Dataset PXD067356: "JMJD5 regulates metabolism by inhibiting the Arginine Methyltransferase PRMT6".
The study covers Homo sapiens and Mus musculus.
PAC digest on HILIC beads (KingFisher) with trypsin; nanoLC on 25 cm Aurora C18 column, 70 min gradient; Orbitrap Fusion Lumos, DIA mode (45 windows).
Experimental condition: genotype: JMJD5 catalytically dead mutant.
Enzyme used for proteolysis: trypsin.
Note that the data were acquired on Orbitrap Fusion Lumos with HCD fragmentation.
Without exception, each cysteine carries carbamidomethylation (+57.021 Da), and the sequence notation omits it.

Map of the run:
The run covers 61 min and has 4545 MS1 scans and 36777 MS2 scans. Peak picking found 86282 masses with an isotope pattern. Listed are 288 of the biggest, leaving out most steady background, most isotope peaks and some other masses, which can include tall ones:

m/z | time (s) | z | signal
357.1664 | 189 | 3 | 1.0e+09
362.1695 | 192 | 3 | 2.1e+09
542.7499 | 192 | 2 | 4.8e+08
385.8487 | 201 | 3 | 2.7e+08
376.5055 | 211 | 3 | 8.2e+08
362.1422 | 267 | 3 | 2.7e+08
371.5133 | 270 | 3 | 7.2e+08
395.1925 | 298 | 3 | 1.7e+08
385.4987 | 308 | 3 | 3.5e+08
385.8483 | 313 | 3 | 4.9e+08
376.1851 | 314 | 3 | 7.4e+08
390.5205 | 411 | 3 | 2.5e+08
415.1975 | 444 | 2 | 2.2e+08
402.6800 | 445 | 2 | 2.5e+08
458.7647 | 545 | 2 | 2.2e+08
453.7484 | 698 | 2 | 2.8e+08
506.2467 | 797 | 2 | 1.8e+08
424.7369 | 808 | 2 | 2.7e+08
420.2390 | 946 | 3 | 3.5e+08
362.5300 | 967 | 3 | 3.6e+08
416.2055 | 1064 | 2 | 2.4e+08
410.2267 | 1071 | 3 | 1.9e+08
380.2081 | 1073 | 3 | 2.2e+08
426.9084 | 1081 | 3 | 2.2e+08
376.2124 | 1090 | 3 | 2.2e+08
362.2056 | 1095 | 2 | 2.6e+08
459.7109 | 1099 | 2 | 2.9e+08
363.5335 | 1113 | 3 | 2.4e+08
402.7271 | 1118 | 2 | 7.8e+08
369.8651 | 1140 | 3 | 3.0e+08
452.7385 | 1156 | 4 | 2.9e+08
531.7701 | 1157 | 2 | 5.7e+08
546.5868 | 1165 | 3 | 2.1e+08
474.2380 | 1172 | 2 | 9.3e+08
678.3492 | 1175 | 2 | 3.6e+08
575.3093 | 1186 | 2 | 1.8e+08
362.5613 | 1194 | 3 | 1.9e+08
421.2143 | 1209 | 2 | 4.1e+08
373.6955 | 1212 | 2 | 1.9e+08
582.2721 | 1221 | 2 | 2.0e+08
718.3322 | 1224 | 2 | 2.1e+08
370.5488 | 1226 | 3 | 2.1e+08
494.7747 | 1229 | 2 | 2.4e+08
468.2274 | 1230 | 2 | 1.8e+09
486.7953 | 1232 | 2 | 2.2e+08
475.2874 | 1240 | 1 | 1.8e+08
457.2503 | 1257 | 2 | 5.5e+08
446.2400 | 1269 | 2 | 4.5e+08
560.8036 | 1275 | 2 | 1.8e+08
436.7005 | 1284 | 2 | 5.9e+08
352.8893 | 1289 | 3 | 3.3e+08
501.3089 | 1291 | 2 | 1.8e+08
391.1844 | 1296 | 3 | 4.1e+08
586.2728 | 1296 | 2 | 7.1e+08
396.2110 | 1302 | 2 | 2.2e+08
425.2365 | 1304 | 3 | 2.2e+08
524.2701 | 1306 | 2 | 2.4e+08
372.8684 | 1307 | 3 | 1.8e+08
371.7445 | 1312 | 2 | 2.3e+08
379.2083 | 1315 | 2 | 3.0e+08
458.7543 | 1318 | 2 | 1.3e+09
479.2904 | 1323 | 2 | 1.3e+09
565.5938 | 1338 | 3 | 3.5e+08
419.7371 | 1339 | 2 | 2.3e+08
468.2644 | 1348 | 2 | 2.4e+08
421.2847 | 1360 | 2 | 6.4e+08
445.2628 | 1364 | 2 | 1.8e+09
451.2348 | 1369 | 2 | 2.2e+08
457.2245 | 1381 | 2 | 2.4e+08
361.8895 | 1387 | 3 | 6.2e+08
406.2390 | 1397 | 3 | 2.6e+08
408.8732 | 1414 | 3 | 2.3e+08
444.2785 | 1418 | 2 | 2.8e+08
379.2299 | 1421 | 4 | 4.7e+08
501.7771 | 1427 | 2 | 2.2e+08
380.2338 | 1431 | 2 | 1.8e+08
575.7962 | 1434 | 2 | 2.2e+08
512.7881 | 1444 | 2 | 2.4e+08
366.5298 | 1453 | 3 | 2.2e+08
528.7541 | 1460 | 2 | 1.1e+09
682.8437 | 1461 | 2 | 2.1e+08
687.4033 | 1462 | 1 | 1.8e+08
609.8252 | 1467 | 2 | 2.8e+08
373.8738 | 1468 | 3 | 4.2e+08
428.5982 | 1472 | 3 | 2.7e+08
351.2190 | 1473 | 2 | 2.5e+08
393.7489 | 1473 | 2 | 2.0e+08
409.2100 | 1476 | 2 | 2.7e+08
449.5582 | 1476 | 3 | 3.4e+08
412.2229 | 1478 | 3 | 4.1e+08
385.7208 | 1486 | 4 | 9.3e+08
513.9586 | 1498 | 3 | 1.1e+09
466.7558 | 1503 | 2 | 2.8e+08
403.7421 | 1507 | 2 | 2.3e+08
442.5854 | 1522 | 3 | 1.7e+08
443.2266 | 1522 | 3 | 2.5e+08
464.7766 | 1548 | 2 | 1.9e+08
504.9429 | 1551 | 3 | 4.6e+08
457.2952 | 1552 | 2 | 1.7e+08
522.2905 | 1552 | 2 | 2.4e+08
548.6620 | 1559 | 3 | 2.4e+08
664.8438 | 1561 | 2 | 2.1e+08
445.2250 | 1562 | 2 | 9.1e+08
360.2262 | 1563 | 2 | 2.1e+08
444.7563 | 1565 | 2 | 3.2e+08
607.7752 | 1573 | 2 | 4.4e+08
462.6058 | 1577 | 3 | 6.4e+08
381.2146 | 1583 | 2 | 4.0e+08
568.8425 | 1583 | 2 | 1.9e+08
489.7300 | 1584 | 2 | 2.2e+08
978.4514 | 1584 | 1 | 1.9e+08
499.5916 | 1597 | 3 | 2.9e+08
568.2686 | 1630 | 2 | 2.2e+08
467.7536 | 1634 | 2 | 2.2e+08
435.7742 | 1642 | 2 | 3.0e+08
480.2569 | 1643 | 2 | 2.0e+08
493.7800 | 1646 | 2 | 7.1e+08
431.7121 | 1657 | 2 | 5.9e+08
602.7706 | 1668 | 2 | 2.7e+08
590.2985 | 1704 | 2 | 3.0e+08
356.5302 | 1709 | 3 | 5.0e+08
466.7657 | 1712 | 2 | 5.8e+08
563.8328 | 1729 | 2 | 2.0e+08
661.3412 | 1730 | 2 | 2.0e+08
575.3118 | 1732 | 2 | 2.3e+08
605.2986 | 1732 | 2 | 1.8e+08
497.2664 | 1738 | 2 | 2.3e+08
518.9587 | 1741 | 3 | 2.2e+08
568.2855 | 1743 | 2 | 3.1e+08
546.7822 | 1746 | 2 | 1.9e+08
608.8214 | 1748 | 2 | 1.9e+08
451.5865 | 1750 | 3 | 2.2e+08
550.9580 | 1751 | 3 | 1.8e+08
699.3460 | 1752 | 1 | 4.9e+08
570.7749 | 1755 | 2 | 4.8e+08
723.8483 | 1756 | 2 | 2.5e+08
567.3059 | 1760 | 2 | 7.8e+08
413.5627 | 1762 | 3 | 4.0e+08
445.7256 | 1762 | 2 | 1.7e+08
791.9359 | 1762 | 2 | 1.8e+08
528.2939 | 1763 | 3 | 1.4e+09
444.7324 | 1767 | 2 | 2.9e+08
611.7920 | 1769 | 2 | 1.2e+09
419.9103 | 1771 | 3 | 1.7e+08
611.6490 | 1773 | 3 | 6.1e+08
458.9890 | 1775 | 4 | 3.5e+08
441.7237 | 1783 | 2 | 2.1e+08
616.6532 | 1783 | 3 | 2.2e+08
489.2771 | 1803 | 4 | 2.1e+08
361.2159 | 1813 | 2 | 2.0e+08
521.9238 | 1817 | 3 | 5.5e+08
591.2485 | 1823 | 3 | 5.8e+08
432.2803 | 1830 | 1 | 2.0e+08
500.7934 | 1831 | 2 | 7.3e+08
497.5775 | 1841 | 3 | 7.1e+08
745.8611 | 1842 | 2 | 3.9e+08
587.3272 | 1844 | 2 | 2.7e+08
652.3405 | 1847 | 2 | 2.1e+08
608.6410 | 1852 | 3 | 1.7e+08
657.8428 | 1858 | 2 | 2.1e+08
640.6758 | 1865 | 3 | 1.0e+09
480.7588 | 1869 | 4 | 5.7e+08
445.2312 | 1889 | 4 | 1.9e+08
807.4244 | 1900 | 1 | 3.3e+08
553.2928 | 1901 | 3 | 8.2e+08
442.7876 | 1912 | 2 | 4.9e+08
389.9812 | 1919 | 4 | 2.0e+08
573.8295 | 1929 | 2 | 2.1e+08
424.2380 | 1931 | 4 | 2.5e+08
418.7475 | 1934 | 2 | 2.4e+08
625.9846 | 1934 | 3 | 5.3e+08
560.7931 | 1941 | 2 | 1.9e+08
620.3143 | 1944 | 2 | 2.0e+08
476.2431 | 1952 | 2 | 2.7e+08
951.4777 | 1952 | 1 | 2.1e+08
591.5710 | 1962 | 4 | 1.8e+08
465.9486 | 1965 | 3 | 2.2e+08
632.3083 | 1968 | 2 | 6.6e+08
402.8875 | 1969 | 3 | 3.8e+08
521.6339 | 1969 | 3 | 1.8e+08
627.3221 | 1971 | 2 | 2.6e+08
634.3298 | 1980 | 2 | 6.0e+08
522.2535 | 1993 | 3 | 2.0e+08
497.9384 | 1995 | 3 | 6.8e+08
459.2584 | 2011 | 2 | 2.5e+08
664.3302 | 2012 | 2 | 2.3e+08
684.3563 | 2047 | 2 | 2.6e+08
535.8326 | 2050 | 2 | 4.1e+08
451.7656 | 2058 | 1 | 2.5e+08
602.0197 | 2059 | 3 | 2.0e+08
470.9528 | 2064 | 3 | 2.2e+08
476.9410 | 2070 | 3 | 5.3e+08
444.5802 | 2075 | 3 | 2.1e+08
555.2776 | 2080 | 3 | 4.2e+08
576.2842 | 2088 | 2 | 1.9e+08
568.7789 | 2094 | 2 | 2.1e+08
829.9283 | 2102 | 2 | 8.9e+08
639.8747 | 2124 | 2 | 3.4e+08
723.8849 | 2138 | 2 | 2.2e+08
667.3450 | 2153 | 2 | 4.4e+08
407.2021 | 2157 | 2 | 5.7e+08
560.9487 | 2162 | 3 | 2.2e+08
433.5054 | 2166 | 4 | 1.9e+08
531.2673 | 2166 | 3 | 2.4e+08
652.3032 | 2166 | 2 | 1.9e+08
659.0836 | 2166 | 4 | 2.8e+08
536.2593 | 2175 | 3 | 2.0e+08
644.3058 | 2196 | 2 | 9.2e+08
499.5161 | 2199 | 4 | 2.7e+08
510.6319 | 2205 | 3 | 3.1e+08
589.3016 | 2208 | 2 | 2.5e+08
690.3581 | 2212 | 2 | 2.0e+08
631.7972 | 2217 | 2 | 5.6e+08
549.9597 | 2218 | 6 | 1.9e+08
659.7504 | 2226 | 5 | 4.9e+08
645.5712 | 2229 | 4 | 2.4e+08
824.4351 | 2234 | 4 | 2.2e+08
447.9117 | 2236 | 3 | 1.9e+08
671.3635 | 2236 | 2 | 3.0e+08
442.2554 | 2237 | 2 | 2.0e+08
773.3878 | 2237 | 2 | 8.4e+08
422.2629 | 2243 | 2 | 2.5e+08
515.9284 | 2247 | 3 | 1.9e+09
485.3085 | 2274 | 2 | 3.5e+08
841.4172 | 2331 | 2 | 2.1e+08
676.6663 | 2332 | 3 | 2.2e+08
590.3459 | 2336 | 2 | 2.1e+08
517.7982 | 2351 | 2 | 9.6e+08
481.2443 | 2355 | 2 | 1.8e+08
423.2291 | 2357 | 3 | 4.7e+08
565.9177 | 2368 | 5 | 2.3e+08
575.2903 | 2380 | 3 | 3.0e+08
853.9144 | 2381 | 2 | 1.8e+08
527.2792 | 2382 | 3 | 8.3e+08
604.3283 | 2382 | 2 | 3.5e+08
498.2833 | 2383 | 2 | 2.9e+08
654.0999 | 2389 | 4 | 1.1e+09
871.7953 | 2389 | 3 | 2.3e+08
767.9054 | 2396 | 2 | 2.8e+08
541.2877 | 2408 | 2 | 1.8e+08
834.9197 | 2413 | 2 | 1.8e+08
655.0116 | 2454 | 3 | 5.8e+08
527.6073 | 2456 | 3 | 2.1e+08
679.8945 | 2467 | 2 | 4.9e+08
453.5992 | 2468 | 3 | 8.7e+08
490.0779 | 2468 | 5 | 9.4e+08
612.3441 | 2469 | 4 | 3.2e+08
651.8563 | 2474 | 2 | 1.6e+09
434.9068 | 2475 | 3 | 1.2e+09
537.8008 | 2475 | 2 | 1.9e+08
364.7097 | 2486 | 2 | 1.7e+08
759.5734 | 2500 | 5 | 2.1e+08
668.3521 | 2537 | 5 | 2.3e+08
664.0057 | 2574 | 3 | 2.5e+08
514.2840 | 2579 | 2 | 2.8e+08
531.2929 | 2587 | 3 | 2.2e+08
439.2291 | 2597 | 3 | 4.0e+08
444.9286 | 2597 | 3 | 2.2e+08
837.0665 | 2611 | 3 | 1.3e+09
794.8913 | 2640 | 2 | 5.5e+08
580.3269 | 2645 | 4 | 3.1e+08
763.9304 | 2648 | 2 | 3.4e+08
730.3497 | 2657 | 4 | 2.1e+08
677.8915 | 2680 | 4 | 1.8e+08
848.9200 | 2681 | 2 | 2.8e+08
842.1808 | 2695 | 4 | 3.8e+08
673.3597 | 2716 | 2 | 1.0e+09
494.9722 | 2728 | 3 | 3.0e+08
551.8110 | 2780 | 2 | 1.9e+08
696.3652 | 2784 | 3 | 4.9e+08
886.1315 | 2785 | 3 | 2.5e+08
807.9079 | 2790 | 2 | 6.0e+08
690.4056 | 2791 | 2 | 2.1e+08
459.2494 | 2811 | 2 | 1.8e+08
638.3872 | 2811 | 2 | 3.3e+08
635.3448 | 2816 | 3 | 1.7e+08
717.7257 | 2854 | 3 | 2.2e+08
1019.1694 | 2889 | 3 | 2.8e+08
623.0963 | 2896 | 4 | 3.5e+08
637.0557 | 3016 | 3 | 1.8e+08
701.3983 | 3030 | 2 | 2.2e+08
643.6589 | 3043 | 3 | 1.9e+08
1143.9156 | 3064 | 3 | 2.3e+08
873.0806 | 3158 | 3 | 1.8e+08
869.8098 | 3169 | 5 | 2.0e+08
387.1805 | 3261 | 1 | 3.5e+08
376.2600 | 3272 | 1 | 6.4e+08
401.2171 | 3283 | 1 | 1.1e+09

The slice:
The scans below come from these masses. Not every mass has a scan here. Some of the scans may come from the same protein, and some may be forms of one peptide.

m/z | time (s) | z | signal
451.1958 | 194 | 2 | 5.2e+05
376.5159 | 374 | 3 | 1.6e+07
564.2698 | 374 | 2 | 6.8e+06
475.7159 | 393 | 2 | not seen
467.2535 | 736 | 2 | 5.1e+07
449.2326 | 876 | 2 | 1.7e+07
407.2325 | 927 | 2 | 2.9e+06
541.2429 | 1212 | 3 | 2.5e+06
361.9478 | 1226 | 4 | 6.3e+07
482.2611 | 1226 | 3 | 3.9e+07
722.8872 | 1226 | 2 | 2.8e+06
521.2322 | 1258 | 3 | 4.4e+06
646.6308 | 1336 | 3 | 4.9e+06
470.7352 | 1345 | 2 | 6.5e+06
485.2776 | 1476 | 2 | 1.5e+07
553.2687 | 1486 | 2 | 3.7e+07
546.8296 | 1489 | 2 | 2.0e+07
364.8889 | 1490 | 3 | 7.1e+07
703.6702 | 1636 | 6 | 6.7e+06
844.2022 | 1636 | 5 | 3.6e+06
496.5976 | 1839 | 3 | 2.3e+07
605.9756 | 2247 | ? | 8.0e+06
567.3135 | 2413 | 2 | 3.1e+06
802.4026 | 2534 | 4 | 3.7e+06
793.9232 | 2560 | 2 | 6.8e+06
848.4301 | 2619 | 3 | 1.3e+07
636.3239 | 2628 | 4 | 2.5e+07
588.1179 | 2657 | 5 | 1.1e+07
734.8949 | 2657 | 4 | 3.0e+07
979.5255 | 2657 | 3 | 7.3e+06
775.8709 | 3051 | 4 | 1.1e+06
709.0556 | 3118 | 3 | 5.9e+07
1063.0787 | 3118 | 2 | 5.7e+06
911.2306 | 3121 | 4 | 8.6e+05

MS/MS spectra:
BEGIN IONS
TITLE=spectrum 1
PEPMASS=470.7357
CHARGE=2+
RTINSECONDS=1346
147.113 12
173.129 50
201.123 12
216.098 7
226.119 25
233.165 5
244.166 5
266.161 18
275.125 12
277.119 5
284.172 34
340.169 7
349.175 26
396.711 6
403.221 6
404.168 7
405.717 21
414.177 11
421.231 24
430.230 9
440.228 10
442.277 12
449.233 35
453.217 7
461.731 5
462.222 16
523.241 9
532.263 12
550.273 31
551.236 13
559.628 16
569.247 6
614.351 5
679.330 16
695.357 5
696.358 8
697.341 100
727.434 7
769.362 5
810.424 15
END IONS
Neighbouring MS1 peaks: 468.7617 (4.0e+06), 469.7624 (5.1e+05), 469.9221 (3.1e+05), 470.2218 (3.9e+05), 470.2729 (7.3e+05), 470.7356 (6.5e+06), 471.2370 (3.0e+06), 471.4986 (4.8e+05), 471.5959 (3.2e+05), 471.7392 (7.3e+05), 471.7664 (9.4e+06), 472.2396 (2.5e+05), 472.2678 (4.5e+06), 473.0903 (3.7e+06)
Ranked matches: {"(carb)-SLFEHHK": "90%"}
Identified fragments: 147.11 y(1), 226.12 b(2)-H2O, 266.16 y(2)-H2O, 275.13 int. HH, 277.12 int. FE, 284.17 y(2), 340.17 y(5)-H2O 2+, 349.18 y(5) 2+, 396.71 y(6)-H2O 2+, 403.22 y(3)-H2O, 404.17 int. EHH, 405.72 y(6) 2+, 414.18 int. FEH, 421.23 y(3), 461.73 precursor-H2O 2+, 462.22 precursor-NH3 2+, 532.26 y(4)-H2O, 550.27 y(4), 551.24 int. FEHH, 679.33 y(5)-H2O, 697.34 y(5), 810.42 y(6)

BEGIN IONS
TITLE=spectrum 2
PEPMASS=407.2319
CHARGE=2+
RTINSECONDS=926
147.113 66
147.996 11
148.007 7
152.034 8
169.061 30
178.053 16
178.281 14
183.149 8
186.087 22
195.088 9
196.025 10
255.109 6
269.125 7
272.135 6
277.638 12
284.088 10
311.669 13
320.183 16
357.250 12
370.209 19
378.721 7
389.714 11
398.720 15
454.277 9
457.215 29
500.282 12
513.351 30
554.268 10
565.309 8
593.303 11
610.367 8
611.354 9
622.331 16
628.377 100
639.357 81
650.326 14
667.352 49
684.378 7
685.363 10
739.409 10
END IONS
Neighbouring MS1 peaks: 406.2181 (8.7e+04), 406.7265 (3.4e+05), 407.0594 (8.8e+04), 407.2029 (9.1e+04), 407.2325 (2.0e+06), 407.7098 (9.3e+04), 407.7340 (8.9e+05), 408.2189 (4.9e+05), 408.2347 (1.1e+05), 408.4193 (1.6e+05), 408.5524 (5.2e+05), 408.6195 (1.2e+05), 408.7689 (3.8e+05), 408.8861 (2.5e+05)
Ranked matches: {"GQDRPIK": "99%"}
Identified fragments: 147.11 y(1), 169.06 b(2)-NH3, 186.09 b(2), 269.13 b(5)-NH3 2+, 272.14 int. DR, 277.64 b(5) 2+, 284.09 b(3)-NH3, 357.25 y(3), 370.21 y(6)-NH3 2+, 378.72 y(6) 2+, 398.72 precursor-NH3 2+, 457.22 b(4), 513.35 y(4), 554.27 b(5), 610.37 y(5)-H2O, 611.35 y(5)-NH3, 628.38 y(5), 639.36 a(6), 650.33 b(6)-NH3, 667.35 b(6), 739.41 y(6)-NH3

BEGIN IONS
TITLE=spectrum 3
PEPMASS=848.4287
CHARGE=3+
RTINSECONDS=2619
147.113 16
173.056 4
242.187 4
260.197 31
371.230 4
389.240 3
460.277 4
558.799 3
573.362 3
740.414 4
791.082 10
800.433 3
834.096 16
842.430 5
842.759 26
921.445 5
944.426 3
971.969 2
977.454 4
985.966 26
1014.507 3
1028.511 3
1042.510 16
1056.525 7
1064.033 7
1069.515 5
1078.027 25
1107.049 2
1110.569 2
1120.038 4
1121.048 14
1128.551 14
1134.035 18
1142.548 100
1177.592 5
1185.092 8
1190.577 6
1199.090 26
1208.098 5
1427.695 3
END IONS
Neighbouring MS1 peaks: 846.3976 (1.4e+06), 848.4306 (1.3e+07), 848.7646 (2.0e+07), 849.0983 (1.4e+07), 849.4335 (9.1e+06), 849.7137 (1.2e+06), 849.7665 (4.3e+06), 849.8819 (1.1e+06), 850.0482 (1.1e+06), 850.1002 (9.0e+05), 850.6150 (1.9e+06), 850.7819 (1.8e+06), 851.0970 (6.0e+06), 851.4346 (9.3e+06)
Ranked matches: {"(carb)-ELNVCREQLLEREEEIAELK": "35%"}
Identified fragments: 147.11 y(1), 173.06 b(1), 242.19 y(2)-H2O, 260.20 y(2), 371.23 y(3)-H2O, 389.24 y(3), 460.28 y(4), 558.80 y(9) 2+, 573.36 y(5), 791.08 y(19) 3+, 800.43 y(13) 2+, 842.43 precursor-H2O 3+, 842.76 precursor-NH3 3+, 921.45 b(14) 2+, 944.43 b(7), 977.45 b(15)-NH3 2+, 985.97 b(15) 2+, 1014.51 y(16)-NH3 2+, 1042.51 b(16) 2+, 1064.03 y(17)-NH3 2+, 1069.52 b(17)-NH3 2+, 1078.03 b(17) 2+, 1134.04 b(18)-NH3 2+, 1142.55 b(18) 2+, 1190.58 b(19)-NH3 2+, 1199.09 b(19) 2+, 1427.70 b(11)

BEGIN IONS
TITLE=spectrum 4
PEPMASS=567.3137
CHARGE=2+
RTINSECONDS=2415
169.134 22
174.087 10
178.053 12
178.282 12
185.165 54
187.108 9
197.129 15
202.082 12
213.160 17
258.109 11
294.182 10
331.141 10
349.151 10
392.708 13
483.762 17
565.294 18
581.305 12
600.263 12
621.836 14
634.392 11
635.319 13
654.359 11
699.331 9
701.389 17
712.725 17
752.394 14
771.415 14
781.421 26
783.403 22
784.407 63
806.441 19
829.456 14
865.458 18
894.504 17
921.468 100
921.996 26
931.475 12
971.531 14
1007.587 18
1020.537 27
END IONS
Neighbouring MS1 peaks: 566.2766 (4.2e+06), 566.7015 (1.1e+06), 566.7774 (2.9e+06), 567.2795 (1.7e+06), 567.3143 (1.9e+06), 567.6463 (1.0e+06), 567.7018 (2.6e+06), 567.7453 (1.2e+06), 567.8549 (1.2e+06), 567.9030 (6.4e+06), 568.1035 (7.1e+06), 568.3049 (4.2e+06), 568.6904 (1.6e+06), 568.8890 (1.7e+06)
Ranked matches: {"IVDGDGLGIFK": "99%"}
Identified fragments: 185.17 a(2), 213.16 b(2), 294.18 y(2), 634.39 y(6), 806.44 y(8), 921.47 y(9), 1020.54 y(10)

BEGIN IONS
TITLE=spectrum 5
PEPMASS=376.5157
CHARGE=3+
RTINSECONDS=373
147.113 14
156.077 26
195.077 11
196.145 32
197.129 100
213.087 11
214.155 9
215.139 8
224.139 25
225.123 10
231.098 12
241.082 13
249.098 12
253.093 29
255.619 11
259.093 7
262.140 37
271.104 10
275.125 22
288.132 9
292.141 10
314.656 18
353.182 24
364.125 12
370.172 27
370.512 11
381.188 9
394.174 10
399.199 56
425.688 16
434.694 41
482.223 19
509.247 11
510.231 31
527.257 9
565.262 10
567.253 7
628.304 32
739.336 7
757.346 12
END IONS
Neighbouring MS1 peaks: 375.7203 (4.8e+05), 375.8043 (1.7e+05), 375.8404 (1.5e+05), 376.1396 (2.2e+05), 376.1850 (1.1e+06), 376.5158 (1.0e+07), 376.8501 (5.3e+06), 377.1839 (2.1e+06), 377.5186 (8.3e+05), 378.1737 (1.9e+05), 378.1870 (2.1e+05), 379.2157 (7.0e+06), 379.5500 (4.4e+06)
Ranked matches: {"QLEETQHDK": "99%"}
Identified fragments: 147.11 y(1), 213.09 int. ET-H2O, 214.16 a(2), 224.14 b(2)-H2O, 225.12 b(2)-NH3, 231.10 int. ET, 241.08 int. EE-H2O, 253.09 int. HD, 255.62 y(4)-NH3 2+, 259.09 int. EE, 262.14 y(2), 314.66 y(5) 2+, 353.18 b(3)-H2O, 370.17 y(6)-H2O 2+, 370.51 precursor-H2O 3+, 381.19 y(3)-H2O, 399.20 y(3), 434.69 y(7)-H2O 2+, 482.22 b(4)-H2O, 509.25 y(4)-H2O, 510.23 y(4)-NH3, 527.26 y(4), 628.30 y(5), 739.34 y(6)-H2O, 757.35 y(6)

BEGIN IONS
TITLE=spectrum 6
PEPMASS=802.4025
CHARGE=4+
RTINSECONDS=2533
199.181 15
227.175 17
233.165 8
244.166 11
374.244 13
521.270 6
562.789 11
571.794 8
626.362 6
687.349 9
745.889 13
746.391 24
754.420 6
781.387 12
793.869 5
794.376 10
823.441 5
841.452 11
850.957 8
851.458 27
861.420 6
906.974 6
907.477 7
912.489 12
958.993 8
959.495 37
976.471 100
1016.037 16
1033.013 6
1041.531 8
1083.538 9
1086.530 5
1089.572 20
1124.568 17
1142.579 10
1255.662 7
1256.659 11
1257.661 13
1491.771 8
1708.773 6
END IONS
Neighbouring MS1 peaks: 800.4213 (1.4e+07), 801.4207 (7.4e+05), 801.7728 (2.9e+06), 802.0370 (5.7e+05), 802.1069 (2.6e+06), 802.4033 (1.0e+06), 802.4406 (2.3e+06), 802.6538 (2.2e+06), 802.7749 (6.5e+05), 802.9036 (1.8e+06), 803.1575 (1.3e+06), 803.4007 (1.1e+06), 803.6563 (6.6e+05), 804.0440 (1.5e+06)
Ranked matches: {"DIRGLAAGSAETLPANFRVTSSMSSPSMQPK": "90%"}
Identified fragments: 244.17 y(2), 521.27 b(11) 2+, 562.79 b(12)-H2O 2+, 571.79 b(12) 2+, 626.36 b(6), 687.35 y(6), 754.42 b(8), 823.44 b(9)-H2O, 841.45 b(9), 861.42 y(8), 912.49 b(10), 976.47 y(18) 2+, 1033.01 y(19) 2+, 1041.53 b(11), 1083.54 y(20) 2+, 1124.57 b(12)-H2O, 1142.58 b(12), 1255.66 b(13)

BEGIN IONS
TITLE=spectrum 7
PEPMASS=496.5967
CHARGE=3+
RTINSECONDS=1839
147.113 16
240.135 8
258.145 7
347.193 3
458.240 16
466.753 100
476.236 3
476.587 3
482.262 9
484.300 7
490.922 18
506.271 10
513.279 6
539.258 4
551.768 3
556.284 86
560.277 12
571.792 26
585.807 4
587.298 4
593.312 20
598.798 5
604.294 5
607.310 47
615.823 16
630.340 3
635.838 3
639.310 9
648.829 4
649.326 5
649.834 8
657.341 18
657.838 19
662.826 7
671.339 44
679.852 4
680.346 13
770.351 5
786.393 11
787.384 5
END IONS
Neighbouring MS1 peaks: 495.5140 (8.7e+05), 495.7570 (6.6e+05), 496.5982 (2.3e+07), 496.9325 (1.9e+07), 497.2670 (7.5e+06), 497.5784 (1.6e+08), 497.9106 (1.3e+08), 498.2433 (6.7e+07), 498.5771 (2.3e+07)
Ranked matches: {"(carb)-LQRDVREAMAQK": "40%"}
Identified fragments: 147.11 y(1), 258.15 y(2)-NH3, 458.24 y(8)-NH3 2+, 466.75 y(8) 2+, 490.92 precursor-NH3 3+, 506.27 b(8) 2+, 539.26 b(4)-NH3, 556.28 b(4), 571.79 b(9) 2+, 593.31 y(10)-H2O 2+, 598.80 b(10)-NH3 2+, 607.31 b(10) 2+, 657.34 y(11)-H2O 2+, 657.84 y(11)-NH3 2+, 662.83 b(11)-NH3 2+, 671.34 b(11) 2+

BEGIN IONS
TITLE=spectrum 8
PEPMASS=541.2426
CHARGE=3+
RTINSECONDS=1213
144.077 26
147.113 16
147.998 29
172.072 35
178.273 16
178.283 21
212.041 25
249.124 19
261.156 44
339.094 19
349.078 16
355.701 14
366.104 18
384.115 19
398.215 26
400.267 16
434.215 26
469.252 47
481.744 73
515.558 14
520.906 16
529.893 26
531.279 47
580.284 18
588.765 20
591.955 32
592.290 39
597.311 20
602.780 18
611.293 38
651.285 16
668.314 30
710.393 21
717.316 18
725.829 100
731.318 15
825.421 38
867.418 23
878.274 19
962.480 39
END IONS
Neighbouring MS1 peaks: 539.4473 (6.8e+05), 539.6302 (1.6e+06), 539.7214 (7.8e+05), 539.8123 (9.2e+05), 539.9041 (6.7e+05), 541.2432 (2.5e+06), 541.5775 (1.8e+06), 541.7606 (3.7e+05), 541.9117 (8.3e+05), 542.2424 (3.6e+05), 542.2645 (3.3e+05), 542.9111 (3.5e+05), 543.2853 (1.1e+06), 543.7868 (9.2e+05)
Ranked matches: {"(carb)-QDNCVHDLQAHNK": "80%"}
Identified fragments: 144.08 a(1), 147.11 y(1), 172.07 b(1), 261.16 y(2), 355.70 y(6) 2+, 384.12 b(3)-NH3, 398.22 y(3), 469.25 y(4), 481.74 y(8) 2+, 531.28 y(9) 2+, 580.28 y(5)-NH3, 597.31 y(5), 602.78 y(10)-NH3 2+, 611.29 y(10) 2+, 668.31 y(11) 2+, 710.39 y(6), 717.32 y(12)-NH3 2+, 725.83 y(12) 2+, 825.42 y(7), 962.48 y(8)

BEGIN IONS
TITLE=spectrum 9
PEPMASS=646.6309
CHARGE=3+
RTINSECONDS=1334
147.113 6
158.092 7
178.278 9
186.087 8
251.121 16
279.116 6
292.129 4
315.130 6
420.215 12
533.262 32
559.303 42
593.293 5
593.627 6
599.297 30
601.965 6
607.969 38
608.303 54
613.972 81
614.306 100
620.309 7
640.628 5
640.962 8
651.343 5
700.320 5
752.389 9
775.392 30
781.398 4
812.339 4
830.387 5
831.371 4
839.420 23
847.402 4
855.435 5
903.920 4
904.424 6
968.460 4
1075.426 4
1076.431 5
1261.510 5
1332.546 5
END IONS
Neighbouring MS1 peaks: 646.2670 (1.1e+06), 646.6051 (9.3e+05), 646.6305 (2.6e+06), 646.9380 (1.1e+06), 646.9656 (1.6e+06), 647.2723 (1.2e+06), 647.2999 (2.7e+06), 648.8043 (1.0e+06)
Ranked matches: {"MFVRATS(ph)PESTSRSSSK": "80%", "MFVRAT(ph)SPESTSRSSSK": "15%"}
Same sequence; the site is what is uncertain.
Identified fragments, assuming the first: 147.11 y(1), 251.12 a(2), 279.12 b(2), 420.22 y(8) 2+, 533.26 y(10) 2+, 613.97 precursor-H3PO4 3+, 614.31 precursor-H3PO4 3+ iso1, 640.63 precursor-H2O 3+, 640.96 precursor-NH3 3+, 651.34 y(6), 752.39 y(7), 775.39 b(7)-H3PO4, 781.40 y(15)-H3PO4 2+, 830.39 y(15) 2+, 839.42 y(8), 847.40 b(16)-H3PO4 2+, 903.92 y(16) 2+, 904.42 y(16) 2+ iso1, 968.46 y(9)

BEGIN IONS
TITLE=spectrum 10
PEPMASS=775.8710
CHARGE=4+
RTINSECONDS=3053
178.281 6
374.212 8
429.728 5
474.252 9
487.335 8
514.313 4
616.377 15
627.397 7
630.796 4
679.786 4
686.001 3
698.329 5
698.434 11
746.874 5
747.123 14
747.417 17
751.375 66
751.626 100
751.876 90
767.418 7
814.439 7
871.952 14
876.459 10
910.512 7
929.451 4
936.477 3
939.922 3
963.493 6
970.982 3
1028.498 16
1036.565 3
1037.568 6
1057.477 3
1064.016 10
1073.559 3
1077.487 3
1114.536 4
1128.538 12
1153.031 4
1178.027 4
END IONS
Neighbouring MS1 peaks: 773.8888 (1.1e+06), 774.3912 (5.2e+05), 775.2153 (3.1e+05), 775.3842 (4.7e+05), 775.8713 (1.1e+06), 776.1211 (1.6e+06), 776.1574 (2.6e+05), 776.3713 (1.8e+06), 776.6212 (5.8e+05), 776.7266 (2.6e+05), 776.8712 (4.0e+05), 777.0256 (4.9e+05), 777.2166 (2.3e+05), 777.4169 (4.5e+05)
Ranked matches: {"RPLFLAPDFDRWLDES(ph)DAEMELRAK": "98%"}
Identified fragments: 374.21 y(6) 2+, 429.73 y(7)-H2O 2+, 474.25 y(8) 2+, 487.34 y(4), 514.31 b(4), 616.38 y(5), 627.40 b(5), 630.80 y(11)-H3PO4 2+, 679.79 y(11) 2+, 698.43 b(6), 747.42 y(6), 751.38 precursor-H3PO4 4+, 751.63 precursor-H3PO4 4+ iso1, 751.88 precursor-H3PO4 4+ iso2, 814.44 b(13) 2+, 871.95 b(14) 2+, 876.46 y(7), 910.51 b(8), 936.48 b(15) 2+, 970.98 b(16)-H3PO4 2+, 1028.50 b(17)-H3PO4 2+, 1064.02 b(18)-H3PO4 2+, 1077.49 b(17) 2+, 1128.54 b(19)-H3PO4 2+, 1153.03 y(19)-H3PO4 2+

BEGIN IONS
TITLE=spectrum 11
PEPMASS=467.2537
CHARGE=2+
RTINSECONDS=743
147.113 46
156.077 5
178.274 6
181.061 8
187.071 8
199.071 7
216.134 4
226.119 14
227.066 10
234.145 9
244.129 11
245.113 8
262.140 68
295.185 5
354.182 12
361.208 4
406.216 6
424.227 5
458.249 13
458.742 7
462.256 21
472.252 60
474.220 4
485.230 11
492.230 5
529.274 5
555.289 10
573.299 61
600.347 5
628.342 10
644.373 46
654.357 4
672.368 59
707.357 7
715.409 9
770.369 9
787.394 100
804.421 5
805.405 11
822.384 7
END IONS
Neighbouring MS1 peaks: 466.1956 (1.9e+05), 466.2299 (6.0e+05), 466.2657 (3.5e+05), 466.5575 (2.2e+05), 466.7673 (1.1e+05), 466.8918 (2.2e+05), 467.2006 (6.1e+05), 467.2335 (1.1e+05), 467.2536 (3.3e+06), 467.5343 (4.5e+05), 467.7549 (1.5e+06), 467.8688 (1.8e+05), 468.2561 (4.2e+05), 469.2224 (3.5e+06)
Ranked matches: {"RLSDTVDK": "99%"}
Identified fragments: 147.11 y(1), 244.13 y(2)-H2O, 245.11 y(2)-NH3, 262.14 y(2), 361.21 y(3), 458.25 precursor-H2O 2+, 458.74 precursor-NH3 2+, 462.26 y(4), 472.25 b(4), 555.29 b(5)-H2O, 573.30 b(5), 644.37 a(6), 654.36 b(6)-H2O, 672.37 b(6), 770.37 b(7)-NH3, 787.39 b(7)

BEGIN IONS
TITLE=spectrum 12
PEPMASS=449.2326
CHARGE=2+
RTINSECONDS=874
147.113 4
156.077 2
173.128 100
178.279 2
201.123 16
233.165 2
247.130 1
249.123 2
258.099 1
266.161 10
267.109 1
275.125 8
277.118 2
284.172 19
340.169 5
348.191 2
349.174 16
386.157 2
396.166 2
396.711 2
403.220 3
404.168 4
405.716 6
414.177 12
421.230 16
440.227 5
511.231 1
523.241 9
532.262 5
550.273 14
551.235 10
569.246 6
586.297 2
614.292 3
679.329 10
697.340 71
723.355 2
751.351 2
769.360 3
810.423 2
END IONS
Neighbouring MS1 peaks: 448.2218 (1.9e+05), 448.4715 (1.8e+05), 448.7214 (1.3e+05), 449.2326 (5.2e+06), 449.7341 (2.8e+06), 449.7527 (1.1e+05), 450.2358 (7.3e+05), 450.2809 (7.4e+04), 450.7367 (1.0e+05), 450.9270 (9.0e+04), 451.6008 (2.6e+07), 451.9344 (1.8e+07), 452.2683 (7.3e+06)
Relative to scan 1, this peptide measures about 43.01 Da lighter. Shared peaks include scan 1's y(1), y(2), y(3), y(4), y(5), y(5) 2+, y(6) and y(6) 2+.
Ranked matches: {"SLFEHHK": "99%"}
Identified fragments: 147.11 y(1), 173.13 a(2), 201.12 b(2), 247.13 int. HH-CO, 249.12 int. FE-CO, 266.16 y(2)-H2O, 267.11 int. EH, 275.13 int. HH, 277.12 int. FE, 284.17 y(2), 340.17 y(5)-H2O 2+, 348.19 b(3), 349.17 y(5) 2+, 386.16 int. EHH-H2O, 396.17 int. FEH-H2O, 396.71 y(6)-H2O 2+, 403.22 y(3)-H2O, 404.17 int. EHH, 405.72 y(6) 2+, 414.18 int. FEH, 421.23 y(3), 440.23 precursor-H2O 2+, 532.26 y(4)-H2O, 550.27 y(4), 551.24 int. FEHH, 586.30 a(5), 614.29 b(5), 679.33 y(5)-H2O, 697.34 y(5), 723.36 a(6), 751.35 b(6), 810.42 y(6)

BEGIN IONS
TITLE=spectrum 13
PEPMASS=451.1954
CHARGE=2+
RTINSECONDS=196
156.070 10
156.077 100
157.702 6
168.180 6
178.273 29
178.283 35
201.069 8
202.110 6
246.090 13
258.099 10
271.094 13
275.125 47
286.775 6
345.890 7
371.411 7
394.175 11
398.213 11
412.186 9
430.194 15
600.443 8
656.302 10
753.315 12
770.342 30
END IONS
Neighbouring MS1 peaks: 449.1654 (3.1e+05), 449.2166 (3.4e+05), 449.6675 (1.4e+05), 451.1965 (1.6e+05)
Ranked matches: {"MNEEHNK": "90%"}
Identified fragments: 246.09 b(2), 398.21 y(3), 656.30 y(5), 753.32 y(6)-NH3, 770.34 y(6)

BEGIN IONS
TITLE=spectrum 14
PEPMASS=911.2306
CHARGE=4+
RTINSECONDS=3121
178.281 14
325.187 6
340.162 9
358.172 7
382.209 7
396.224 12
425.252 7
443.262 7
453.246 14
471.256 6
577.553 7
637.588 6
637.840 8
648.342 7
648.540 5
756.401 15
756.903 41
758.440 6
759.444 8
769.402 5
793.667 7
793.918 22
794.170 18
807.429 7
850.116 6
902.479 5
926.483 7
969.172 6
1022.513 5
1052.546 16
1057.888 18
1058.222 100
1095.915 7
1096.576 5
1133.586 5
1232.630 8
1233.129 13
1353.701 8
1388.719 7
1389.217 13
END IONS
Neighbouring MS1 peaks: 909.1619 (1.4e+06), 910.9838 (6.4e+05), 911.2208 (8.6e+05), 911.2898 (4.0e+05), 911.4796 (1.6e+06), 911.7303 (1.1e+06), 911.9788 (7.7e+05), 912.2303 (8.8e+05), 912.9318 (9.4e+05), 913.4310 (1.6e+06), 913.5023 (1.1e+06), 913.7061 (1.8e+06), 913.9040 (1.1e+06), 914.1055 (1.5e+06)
Ranked matches: {"AAAGSLPGLQAQLAQAEQRAQSLQEAAHQELNTLK": "60%"}
Identified fragments: 340.16 b(5)-H2O, 358.17 b(5), 443.26 a(6), 453.25 b(6)-H2O, 471.26 b(6), 1057.89 y(29) 3+, 1232.63 y(22) 2+, 1233.13 y(22) 2+ iso1, 1388.72 y(25) 2+, 1389.22 y(25) 2+ iso1

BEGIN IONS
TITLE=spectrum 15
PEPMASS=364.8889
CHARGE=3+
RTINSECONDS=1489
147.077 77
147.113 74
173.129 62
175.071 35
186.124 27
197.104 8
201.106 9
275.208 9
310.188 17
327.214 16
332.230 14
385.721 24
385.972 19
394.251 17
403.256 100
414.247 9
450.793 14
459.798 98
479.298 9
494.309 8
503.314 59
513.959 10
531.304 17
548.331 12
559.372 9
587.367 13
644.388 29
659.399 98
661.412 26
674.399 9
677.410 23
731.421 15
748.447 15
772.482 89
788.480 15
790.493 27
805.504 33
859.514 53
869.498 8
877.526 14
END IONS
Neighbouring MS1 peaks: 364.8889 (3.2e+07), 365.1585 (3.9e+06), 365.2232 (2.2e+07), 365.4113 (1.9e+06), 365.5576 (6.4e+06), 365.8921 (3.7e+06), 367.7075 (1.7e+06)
Ranked matches: {"SSIGRLFGKK": "99%"}
Identified fragments: 147.08 a(2), 147.11 y(1), 175.07 b(2), 186.12 int. GK, 275.21 y(2), 327.21 int. IGR, 332.23 y(3), 403.26 y(7) 2+, 414.25 int. SIGR, 459.80 y(8) 2+, 479.30 y(4), 494.31 y(9)-H2O 2+, 503.31 y(9) 2+, 788.48 y(7)-NH3, 805.50 y(7)

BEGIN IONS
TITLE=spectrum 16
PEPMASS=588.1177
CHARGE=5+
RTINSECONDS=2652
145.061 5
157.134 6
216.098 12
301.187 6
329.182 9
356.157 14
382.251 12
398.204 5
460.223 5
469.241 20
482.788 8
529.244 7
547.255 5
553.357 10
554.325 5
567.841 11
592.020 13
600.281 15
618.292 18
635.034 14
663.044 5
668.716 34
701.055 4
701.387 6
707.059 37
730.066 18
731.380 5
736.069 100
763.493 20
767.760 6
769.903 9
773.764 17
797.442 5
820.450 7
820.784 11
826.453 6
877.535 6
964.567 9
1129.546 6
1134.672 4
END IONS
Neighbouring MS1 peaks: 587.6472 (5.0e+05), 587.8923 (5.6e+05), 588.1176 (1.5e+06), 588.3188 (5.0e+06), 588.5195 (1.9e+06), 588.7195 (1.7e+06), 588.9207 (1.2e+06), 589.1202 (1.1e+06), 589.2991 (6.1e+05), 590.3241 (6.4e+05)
Ranked matches: {"SGAIMSALSDTEIQREIGISNPLHRLK": "99%"}
Identified fragments: 145.06 b(2), 216.10 b(3), 301.19 a(4), 329.18 b(4), 382.25 y(6) 2+, 460.22 b(5), 482.79 y(8) 2+, 529.24 b(6)-H2O, 547.26 b(6), 553.36 y(4), 554.33 y(14) 3+, 567.84 y(10) 2+, 592.02 y(15) 3+, 600.28 b(7)-H2O, 618.29 b(7), 635.03 y(16) 3+, 668.72 y(17) 3+, 707.06 y(18) 3+, 731.38 b(8), 736.07 y(19) 3+, 763.49 y(6), 773.76 y(20) 3+, 797.44 y(21) 3+, 826.45 y(22) 3+, 877.54 y(7), 964.57 y(8), 1134.67 y(10)

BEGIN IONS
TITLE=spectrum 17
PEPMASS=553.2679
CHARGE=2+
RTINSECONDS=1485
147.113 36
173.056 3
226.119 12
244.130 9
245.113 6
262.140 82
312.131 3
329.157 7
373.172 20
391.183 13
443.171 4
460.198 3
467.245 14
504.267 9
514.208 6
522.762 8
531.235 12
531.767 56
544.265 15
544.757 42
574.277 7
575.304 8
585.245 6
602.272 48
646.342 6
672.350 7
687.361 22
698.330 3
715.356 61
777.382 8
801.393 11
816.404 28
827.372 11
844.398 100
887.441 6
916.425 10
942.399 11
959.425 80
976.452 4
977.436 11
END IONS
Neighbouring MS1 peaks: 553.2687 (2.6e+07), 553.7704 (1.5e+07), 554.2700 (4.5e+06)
Ranked matches: {"(carb)-ERMAALEDK": "90%"}
Identified fragments: 147.11 y(1), 173.06 b(1), 244.13 y(2)-H2O, 245.11 y(2)-NH3, 262.14 y(2), 312.13 b(2)-NH3, 329.16 b(2), 373.17 y(3)-H2O, 391.18 y(3), 443.17 b(3)-NH3, 460.20 b(3), 467.25 y(8) 2+, 504.27 y(4), 514.21 b(4)-NH3, 531.24 b(4), 544.27 precursor-H2O 2+, 544.76 precursor-NH3 2+, 574.28 a(5), 575.30 y(5), 585.25 b(5)-NH3, 602.27 b(5), 646.34 y(6), 687.36 a(6), 698.33 b(6)-NH3, 715.36 b(6), 777.38 y(7), 816.40 a(7), 827.37 b(7)-NH3, 844.40 b(7), 942.40 b(8)-NH3, 959.43 b(8)

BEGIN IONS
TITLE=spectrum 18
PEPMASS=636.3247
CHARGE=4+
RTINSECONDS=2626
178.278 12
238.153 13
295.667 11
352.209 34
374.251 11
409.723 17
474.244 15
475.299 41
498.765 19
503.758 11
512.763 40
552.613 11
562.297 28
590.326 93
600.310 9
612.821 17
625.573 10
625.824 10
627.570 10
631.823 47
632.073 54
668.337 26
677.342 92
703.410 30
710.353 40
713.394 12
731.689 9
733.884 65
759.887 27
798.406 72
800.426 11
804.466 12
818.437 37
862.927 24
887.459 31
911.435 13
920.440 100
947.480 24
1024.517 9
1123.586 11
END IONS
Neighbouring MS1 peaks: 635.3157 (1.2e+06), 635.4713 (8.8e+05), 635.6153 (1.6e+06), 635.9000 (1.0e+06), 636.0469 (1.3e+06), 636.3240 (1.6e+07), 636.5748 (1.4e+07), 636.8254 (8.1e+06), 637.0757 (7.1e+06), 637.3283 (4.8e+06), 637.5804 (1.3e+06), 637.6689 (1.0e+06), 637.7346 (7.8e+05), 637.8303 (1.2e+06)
Ranked matches: {"(carb)-ERLASLSSHVTELEEDLDTARK": "75%"}
Identified fragments: 238.15 y(4) 2+, 295.67 y(5) 2+, 352.21 y(6) 2+, 374.25 y(3), 409.72 y(7) 2+, 474.24 y(8) 2+, 475.30 y(4), 503.76 b(9)-H2O 2+, 512.76 b(9) 2+, 552.61 y(14) 3+, 562.30 b(10) 2+, 590.33 y(5), 600.31 b(5), 612.82 b(11) 2+, 631.82 precursor-H2O 4+, 632.07 precursor-NH3 4+, 668.34 b(12)-H2O 2+, 677.34 b(12) 2+, 703.41 y(6), 710.35 y(12) 2+, 713.39 b(6), 733.88 b(13) 2+, 759.89 y(13) 2+, 798.41 b(14) 2+, 800.43 b(7), 818.44 y(7), 862.93 b(15) 2+, 887.46 b(8), 911.44 b(16)-H2O 2+, 920.44 b(16) 2+, 947.48 y(8), 1024.52 b(9), 1123.59 b(10)

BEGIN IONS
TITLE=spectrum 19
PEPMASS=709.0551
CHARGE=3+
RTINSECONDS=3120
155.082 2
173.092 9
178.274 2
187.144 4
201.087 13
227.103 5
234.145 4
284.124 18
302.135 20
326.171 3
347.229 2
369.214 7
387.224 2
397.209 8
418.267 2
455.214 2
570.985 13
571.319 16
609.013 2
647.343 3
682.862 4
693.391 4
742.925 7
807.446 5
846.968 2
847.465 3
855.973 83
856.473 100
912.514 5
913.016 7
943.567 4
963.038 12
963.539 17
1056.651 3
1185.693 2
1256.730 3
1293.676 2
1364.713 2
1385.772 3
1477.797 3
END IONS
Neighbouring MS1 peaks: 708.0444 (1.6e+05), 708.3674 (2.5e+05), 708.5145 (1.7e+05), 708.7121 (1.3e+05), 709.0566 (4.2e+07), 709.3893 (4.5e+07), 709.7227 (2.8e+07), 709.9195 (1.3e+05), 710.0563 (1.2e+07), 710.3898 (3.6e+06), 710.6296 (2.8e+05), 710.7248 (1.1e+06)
Ranked matches: {"AETLPEVEAELAQRVAALSK": "99%"}
Identified fragments: 173.09 a(2), 201.09 b(2), 227.10 int. PE, 234.15 y(2), 284.12 b(3)-H2O, 302.14 b(3), 326.17 int. PEV, 347.23 y(3), 397.21 b(4)-H2O, 418.27 y(4), 455.21 int. PEVE, 693.39 y(13) 2+, 742.93 y(14) 2+, 807.45 y(15) 2+, 846.97 y(16)-H2O 2+, 847.47 y(16)-NH3 2+, 855.97 y(16) 2+, 856.47 y(16) 2+ iso1, 912.51 y(17) 2+, 913.02 y(17) 2+ iso1, 943.57 y(9), 963.04 y(18) 2+, 963.54 y(18) 2+ iso1, 1056.65 y(10), 1185.69 y(11), 1256.73 y(12), 1385.77 y(13)

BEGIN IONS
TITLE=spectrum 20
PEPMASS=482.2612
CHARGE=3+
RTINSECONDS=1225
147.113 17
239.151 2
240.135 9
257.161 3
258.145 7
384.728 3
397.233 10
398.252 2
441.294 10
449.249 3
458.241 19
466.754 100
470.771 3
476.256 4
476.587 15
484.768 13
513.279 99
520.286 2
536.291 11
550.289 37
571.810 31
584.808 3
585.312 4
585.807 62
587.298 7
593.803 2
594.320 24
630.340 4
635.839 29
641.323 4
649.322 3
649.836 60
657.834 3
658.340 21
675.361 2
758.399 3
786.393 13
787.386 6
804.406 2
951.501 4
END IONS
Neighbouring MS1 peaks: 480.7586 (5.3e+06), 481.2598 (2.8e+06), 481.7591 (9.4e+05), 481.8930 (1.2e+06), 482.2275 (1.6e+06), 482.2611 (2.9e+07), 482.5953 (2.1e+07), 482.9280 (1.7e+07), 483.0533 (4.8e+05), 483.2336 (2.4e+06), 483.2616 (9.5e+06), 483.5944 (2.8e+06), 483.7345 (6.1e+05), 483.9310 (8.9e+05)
Ranked matches: {"LQRDVREAMAQK": "99%"}
Identified fragments: 147.11 y(1), 257.16 y(2)-H2O, 258.15 y(2)-NH3, 384.73 b(6) 2+, 398.25 b(3), 449.25 b(7) 2+, 458.24 y(8)-NH3 2+, 466.75 y(8) 2+, 476.26 precursor-H2O 3+, 476.59 precursor-NH3 3+, 484.77 b(8) 2+, 513.28 b(4), 550.29 b(9) 2+, 585.81 b(10) 2+, 593.80 y(10)-NH3 2+, 641.32 b(11)-NH3 2+, 649.84 b(11) 2+, 657.83 y(11)-NH3 2+, 951.50 b(8)-NH3

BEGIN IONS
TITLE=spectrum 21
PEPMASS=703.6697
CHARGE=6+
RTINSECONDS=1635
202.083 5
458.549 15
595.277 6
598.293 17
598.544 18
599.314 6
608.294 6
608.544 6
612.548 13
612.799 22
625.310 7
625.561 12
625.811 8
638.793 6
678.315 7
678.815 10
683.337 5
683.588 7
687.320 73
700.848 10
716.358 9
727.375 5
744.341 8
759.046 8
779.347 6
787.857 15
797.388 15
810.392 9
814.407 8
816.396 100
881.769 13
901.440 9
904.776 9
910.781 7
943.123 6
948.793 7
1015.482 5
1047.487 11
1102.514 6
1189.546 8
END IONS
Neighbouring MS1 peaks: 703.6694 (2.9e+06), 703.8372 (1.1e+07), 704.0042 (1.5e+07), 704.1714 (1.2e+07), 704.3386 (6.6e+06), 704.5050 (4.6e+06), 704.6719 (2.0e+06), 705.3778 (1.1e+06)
Ranked matches: {"GALHTVSHEDIRDIRNSTGSQDGPVSNPSSSNSSQDSLHK": "90%"}
Identified fragments: 202.08 int. NS, 458.55 y(13) 3+, 595.28 y(11) 2+, 599.31 y(5), 638.79 y(12) 2+, 678.32 y(13)-H2O 2+, 678.82 y(13)-H2O 2+ iso1, 687.32 y(13) 2+, 716.36 b(13) 2+, 727.38 y(6), 744.34 y(14) 2+, 759.05 b(21) 3+, 779.35 y(15)-NH3 2+, 787.86 y(15) 2+, 797.39 b(22) 3+, 814.41 y(7), 816.40 b(23) 3+, 881.77 b(25) 3+, 901.44 y(8), 910.78 b(26) 3+, 948.79 b(27) 3+, 1015.48 y(9), 1047.49 b(10), 1102.51 y(10), 1189.55 y(11)

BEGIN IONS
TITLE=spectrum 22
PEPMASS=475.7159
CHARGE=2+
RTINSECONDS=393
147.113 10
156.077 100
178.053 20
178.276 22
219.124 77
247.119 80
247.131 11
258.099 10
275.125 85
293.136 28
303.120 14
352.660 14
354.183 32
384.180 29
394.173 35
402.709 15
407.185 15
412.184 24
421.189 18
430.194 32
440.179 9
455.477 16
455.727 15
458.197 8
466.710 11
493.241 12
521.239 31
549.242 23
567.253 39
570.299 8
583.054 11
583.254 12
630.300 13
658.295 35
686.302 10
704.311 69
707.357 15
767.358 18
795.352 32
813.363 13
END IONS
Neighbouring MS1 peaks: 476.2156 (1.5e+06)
Ranked matches: no peptide assigned

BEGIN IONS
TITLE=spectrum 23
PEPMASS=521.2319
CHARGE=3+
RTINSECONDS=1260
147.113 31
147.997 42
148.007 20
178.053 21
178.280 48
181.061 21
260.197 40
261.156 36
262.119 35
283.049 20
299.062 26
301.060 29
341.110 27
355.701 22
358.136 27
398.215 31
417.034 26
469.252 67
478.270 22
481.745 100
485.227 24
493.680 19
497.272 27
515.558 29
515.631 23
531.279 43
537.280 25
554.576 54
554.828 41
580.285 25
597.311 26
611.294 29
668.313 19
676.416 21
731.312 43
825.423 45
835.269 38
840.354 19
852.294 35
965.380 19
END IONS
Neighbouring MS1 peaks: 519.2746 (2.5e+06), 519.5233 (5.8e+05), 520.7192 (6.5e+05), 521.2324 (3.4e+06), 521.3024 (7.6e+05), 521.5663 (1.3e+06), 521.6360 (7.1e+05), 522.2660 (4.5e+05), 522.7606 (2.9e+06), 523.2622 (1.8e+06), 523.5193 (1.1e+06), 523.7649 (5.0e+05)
Ranked matches: {"(pyro)-QDNCVHDLQAHNK": "99%"}
Identified fragments: 147.11 y(1), 261.16 y(2), 341.11 b(3), 355.70 y(6) 2+, 398.22 y(3), 469.25 y(4), 481.75 y(8) 2+, 515.56 precursor-NH3 3+, 531.28 y(9) 2+, 580.29 y(5)-NH3, 597.31 y(5), 611.29 y(10) 2+, 668.31 y(11) 2+, 825.42 y(7), 835.27 b(7)-NH3, 852.29 b(7), 965.38 b(8)

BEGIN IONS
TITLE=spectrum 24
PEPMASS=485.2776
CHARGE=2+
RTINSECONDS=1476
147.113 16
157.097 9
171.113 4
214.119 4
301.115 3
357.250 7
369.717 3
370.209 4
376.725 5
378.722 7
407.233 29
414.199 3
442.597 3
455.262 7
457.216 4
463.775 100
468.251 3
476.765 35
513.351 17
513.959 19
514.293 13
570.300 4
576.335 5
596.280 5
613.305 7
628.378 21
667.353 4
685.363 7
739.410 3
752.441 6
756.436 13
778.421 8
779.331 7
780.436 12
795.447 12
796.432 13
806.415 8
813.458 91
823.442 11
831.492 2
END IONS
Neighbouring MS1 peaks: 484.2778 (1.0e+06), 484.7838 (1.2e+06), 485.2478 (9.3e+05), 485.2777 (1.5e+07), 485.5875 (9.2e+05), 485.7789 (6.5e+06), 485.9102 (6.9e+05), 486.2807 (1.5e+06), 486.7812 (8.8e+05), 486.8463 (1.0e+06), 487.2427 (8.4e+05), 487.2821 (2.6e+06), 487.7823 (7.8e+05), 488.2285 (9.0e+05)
Against scan 2, the neutral mass is about 156.09 Da heavier. Shared peaks include that scan's y(1), y(3), y(4), y(5) and y(6) 2+. Moved by the same mass: that scan's b(4) to 613.31 (b(5) here), b(6) to 823.44 (b(7) here).
Ranked matches: {"(carb)-LGQDRPIK": "85%"}
Identified fragments: 147.11 y(1), 157.10 b(1), 214.12 b(2), 301.12 int. GQD, 357.25 y(3), 369.72 y(6)-H2O 2+, 370.21 y(6)-NH3 2+, 378.72 y(6) 2+, 407.23 y(7) 2+, 457.22 int. GQDR, 476.77 precursor-NH3 2+, 513.35 y(4), 596.28 b(5)-NH3, 613.31 b(5), 628.38 y(5), 739.41 y(6)-NH3, 756.44 y(6), 795.45 y(7)-H2O, 796.43 y(7)-NH3, 806.42 b(7)-NH3, 813.46 y(7), 823.44 b(7)

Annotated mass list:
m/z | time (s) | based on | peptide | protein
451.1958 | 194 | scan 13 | MNEEHNK | PPFIA1 (or a close relative)
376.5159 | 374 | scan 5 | QLEETQHDK | PPFIA1
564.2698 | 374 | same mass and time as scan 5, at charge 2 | QLEETQHDK | PPFIA1
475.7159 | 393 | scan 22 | unassigned | -
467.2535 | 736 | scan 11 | RLSDTVDK | PPFIA1
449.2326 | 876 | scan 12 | SLFEHHK | PPFIA1 (or a close relative)
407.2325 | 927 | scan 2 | GQDRPIK | TBL1XR1
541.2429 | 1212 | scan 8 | (carb)-QDNCVHDLQAHNK (uncertain) | TBL1XR1, if the peptide is right
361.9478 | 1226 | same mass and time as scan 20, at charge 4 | LQRDVREAMAQK | PPFIA1
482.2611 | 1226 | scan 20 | LQRDVREAMAQK | PPFIA1
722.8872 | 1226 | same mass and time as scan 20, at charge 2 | LQRDVREAMAQK | PPFIA1
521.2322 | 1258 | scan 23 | (pyro)-QDNCVHDLQAHNK | TBL1XR1
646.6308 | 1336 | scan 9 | MFVRATS(ph)PESTSRSSSK (site uncertain) | FNBP4
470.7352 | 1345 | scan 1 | (carb)-SLFEHHK | PPFIA1 (or a close relative)
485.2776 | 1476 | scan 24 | (carb)-LGQDRPIK | TBL1XR1
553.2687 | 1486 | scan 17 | (carb)-ERMAALEDK | PPFIA1
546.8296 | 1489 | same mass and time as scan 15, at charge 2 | SSIGRLFGKK | PPFIA1 (or a close relative)
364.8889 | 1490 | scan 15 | SSIGRLFGKK | PPFIA1 (or a close relative)
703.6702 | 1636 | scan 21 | GALHTVSHEDIRDIRNSTGSQDGPVSNPSSSNSSQDSLHK | PPFIA1
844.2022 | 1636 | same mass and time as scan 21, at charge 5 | GALHTVSHEDIRDIRNSTGSQDGPVSNPSSSNSSQDSLHK | PPFIA1
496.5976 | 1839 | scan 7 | (carb)-LQRDVREAMAQK (only a guess) | PPFIA1, if the peptide is right
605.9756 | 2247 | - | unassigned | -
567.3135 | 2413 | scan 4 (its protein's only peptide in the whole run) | IVDGDGLGIFK | CDH7 (rests on one peptide)
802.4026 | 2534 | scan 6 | DIRGLAAGSAETLPANFRVTSSMSSPSMQPK | PPFIA1
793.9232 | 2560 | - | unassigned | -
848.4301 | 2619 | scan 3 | (carb)-ELNVCREQLLEREEEIAELK (only a guess) | PPFIA1, if the peptide is right
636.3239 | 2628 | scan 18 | (carb)-ERLASLSSHVTELEEDLDTARK (uncertain) | PPFIA1, if the peptide is right
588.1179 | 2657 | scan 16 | SGAIMSALSDTEIQREIGISNPLHRLK | PPFIA1 (or a close relative)
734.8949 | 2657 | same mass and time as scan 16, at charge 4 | SGAIMSALSDTEIQREIGISNPLHRLK | PPFIA1 (or a close relative)
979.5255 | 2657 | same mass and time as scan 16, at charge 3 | SGAIMSALSDTEIQREIGISNPLHRLK | PPFIA1 (or a close relative)
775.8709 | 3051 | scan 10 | RPLFLAPDFDRWLDES(ph)DAEMELRAK | HACD3
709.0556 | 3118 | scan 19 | AETLPEVEAELAQRVAALSK | PPFIA1
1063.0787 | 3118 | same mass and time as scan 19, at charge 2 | AETLPEVEAELAQRVAALSK | PPFIA1
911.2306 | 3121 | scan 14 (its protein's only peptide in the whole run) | AAAGSLPGLQAQLAQAEQRAQSLQEAAHQELNTLK (uncertain) | FYCO1, if the peptide is right (rests on one peptide)

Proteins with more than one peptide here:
- Scans 1, 5, 6, 11, 12, 13, 15, 16, 17, 19, 20 and 21: 11 peptides of Liprin-alpha-1 (PPFIA1, Q13136). These scans cover residues 166-172, 304-315, 385-404, 439-453, 468-476, 489-497, 757-796, 805-814, 907-933 and 1148-1178 of its 1202 residues. 4 of the peptides could also come from a close relative. Scans 3, 7 and 18 may belong here too.
- Scans 2, 23 and 24: 3 peptides of F-box-like/WD repeat-containing protein TBL1XR1 (TBL1XR1, Q9BZK7). These scans cover residues 336-343 and 380-392 of its 514 residues. Scan 8 may belong here too.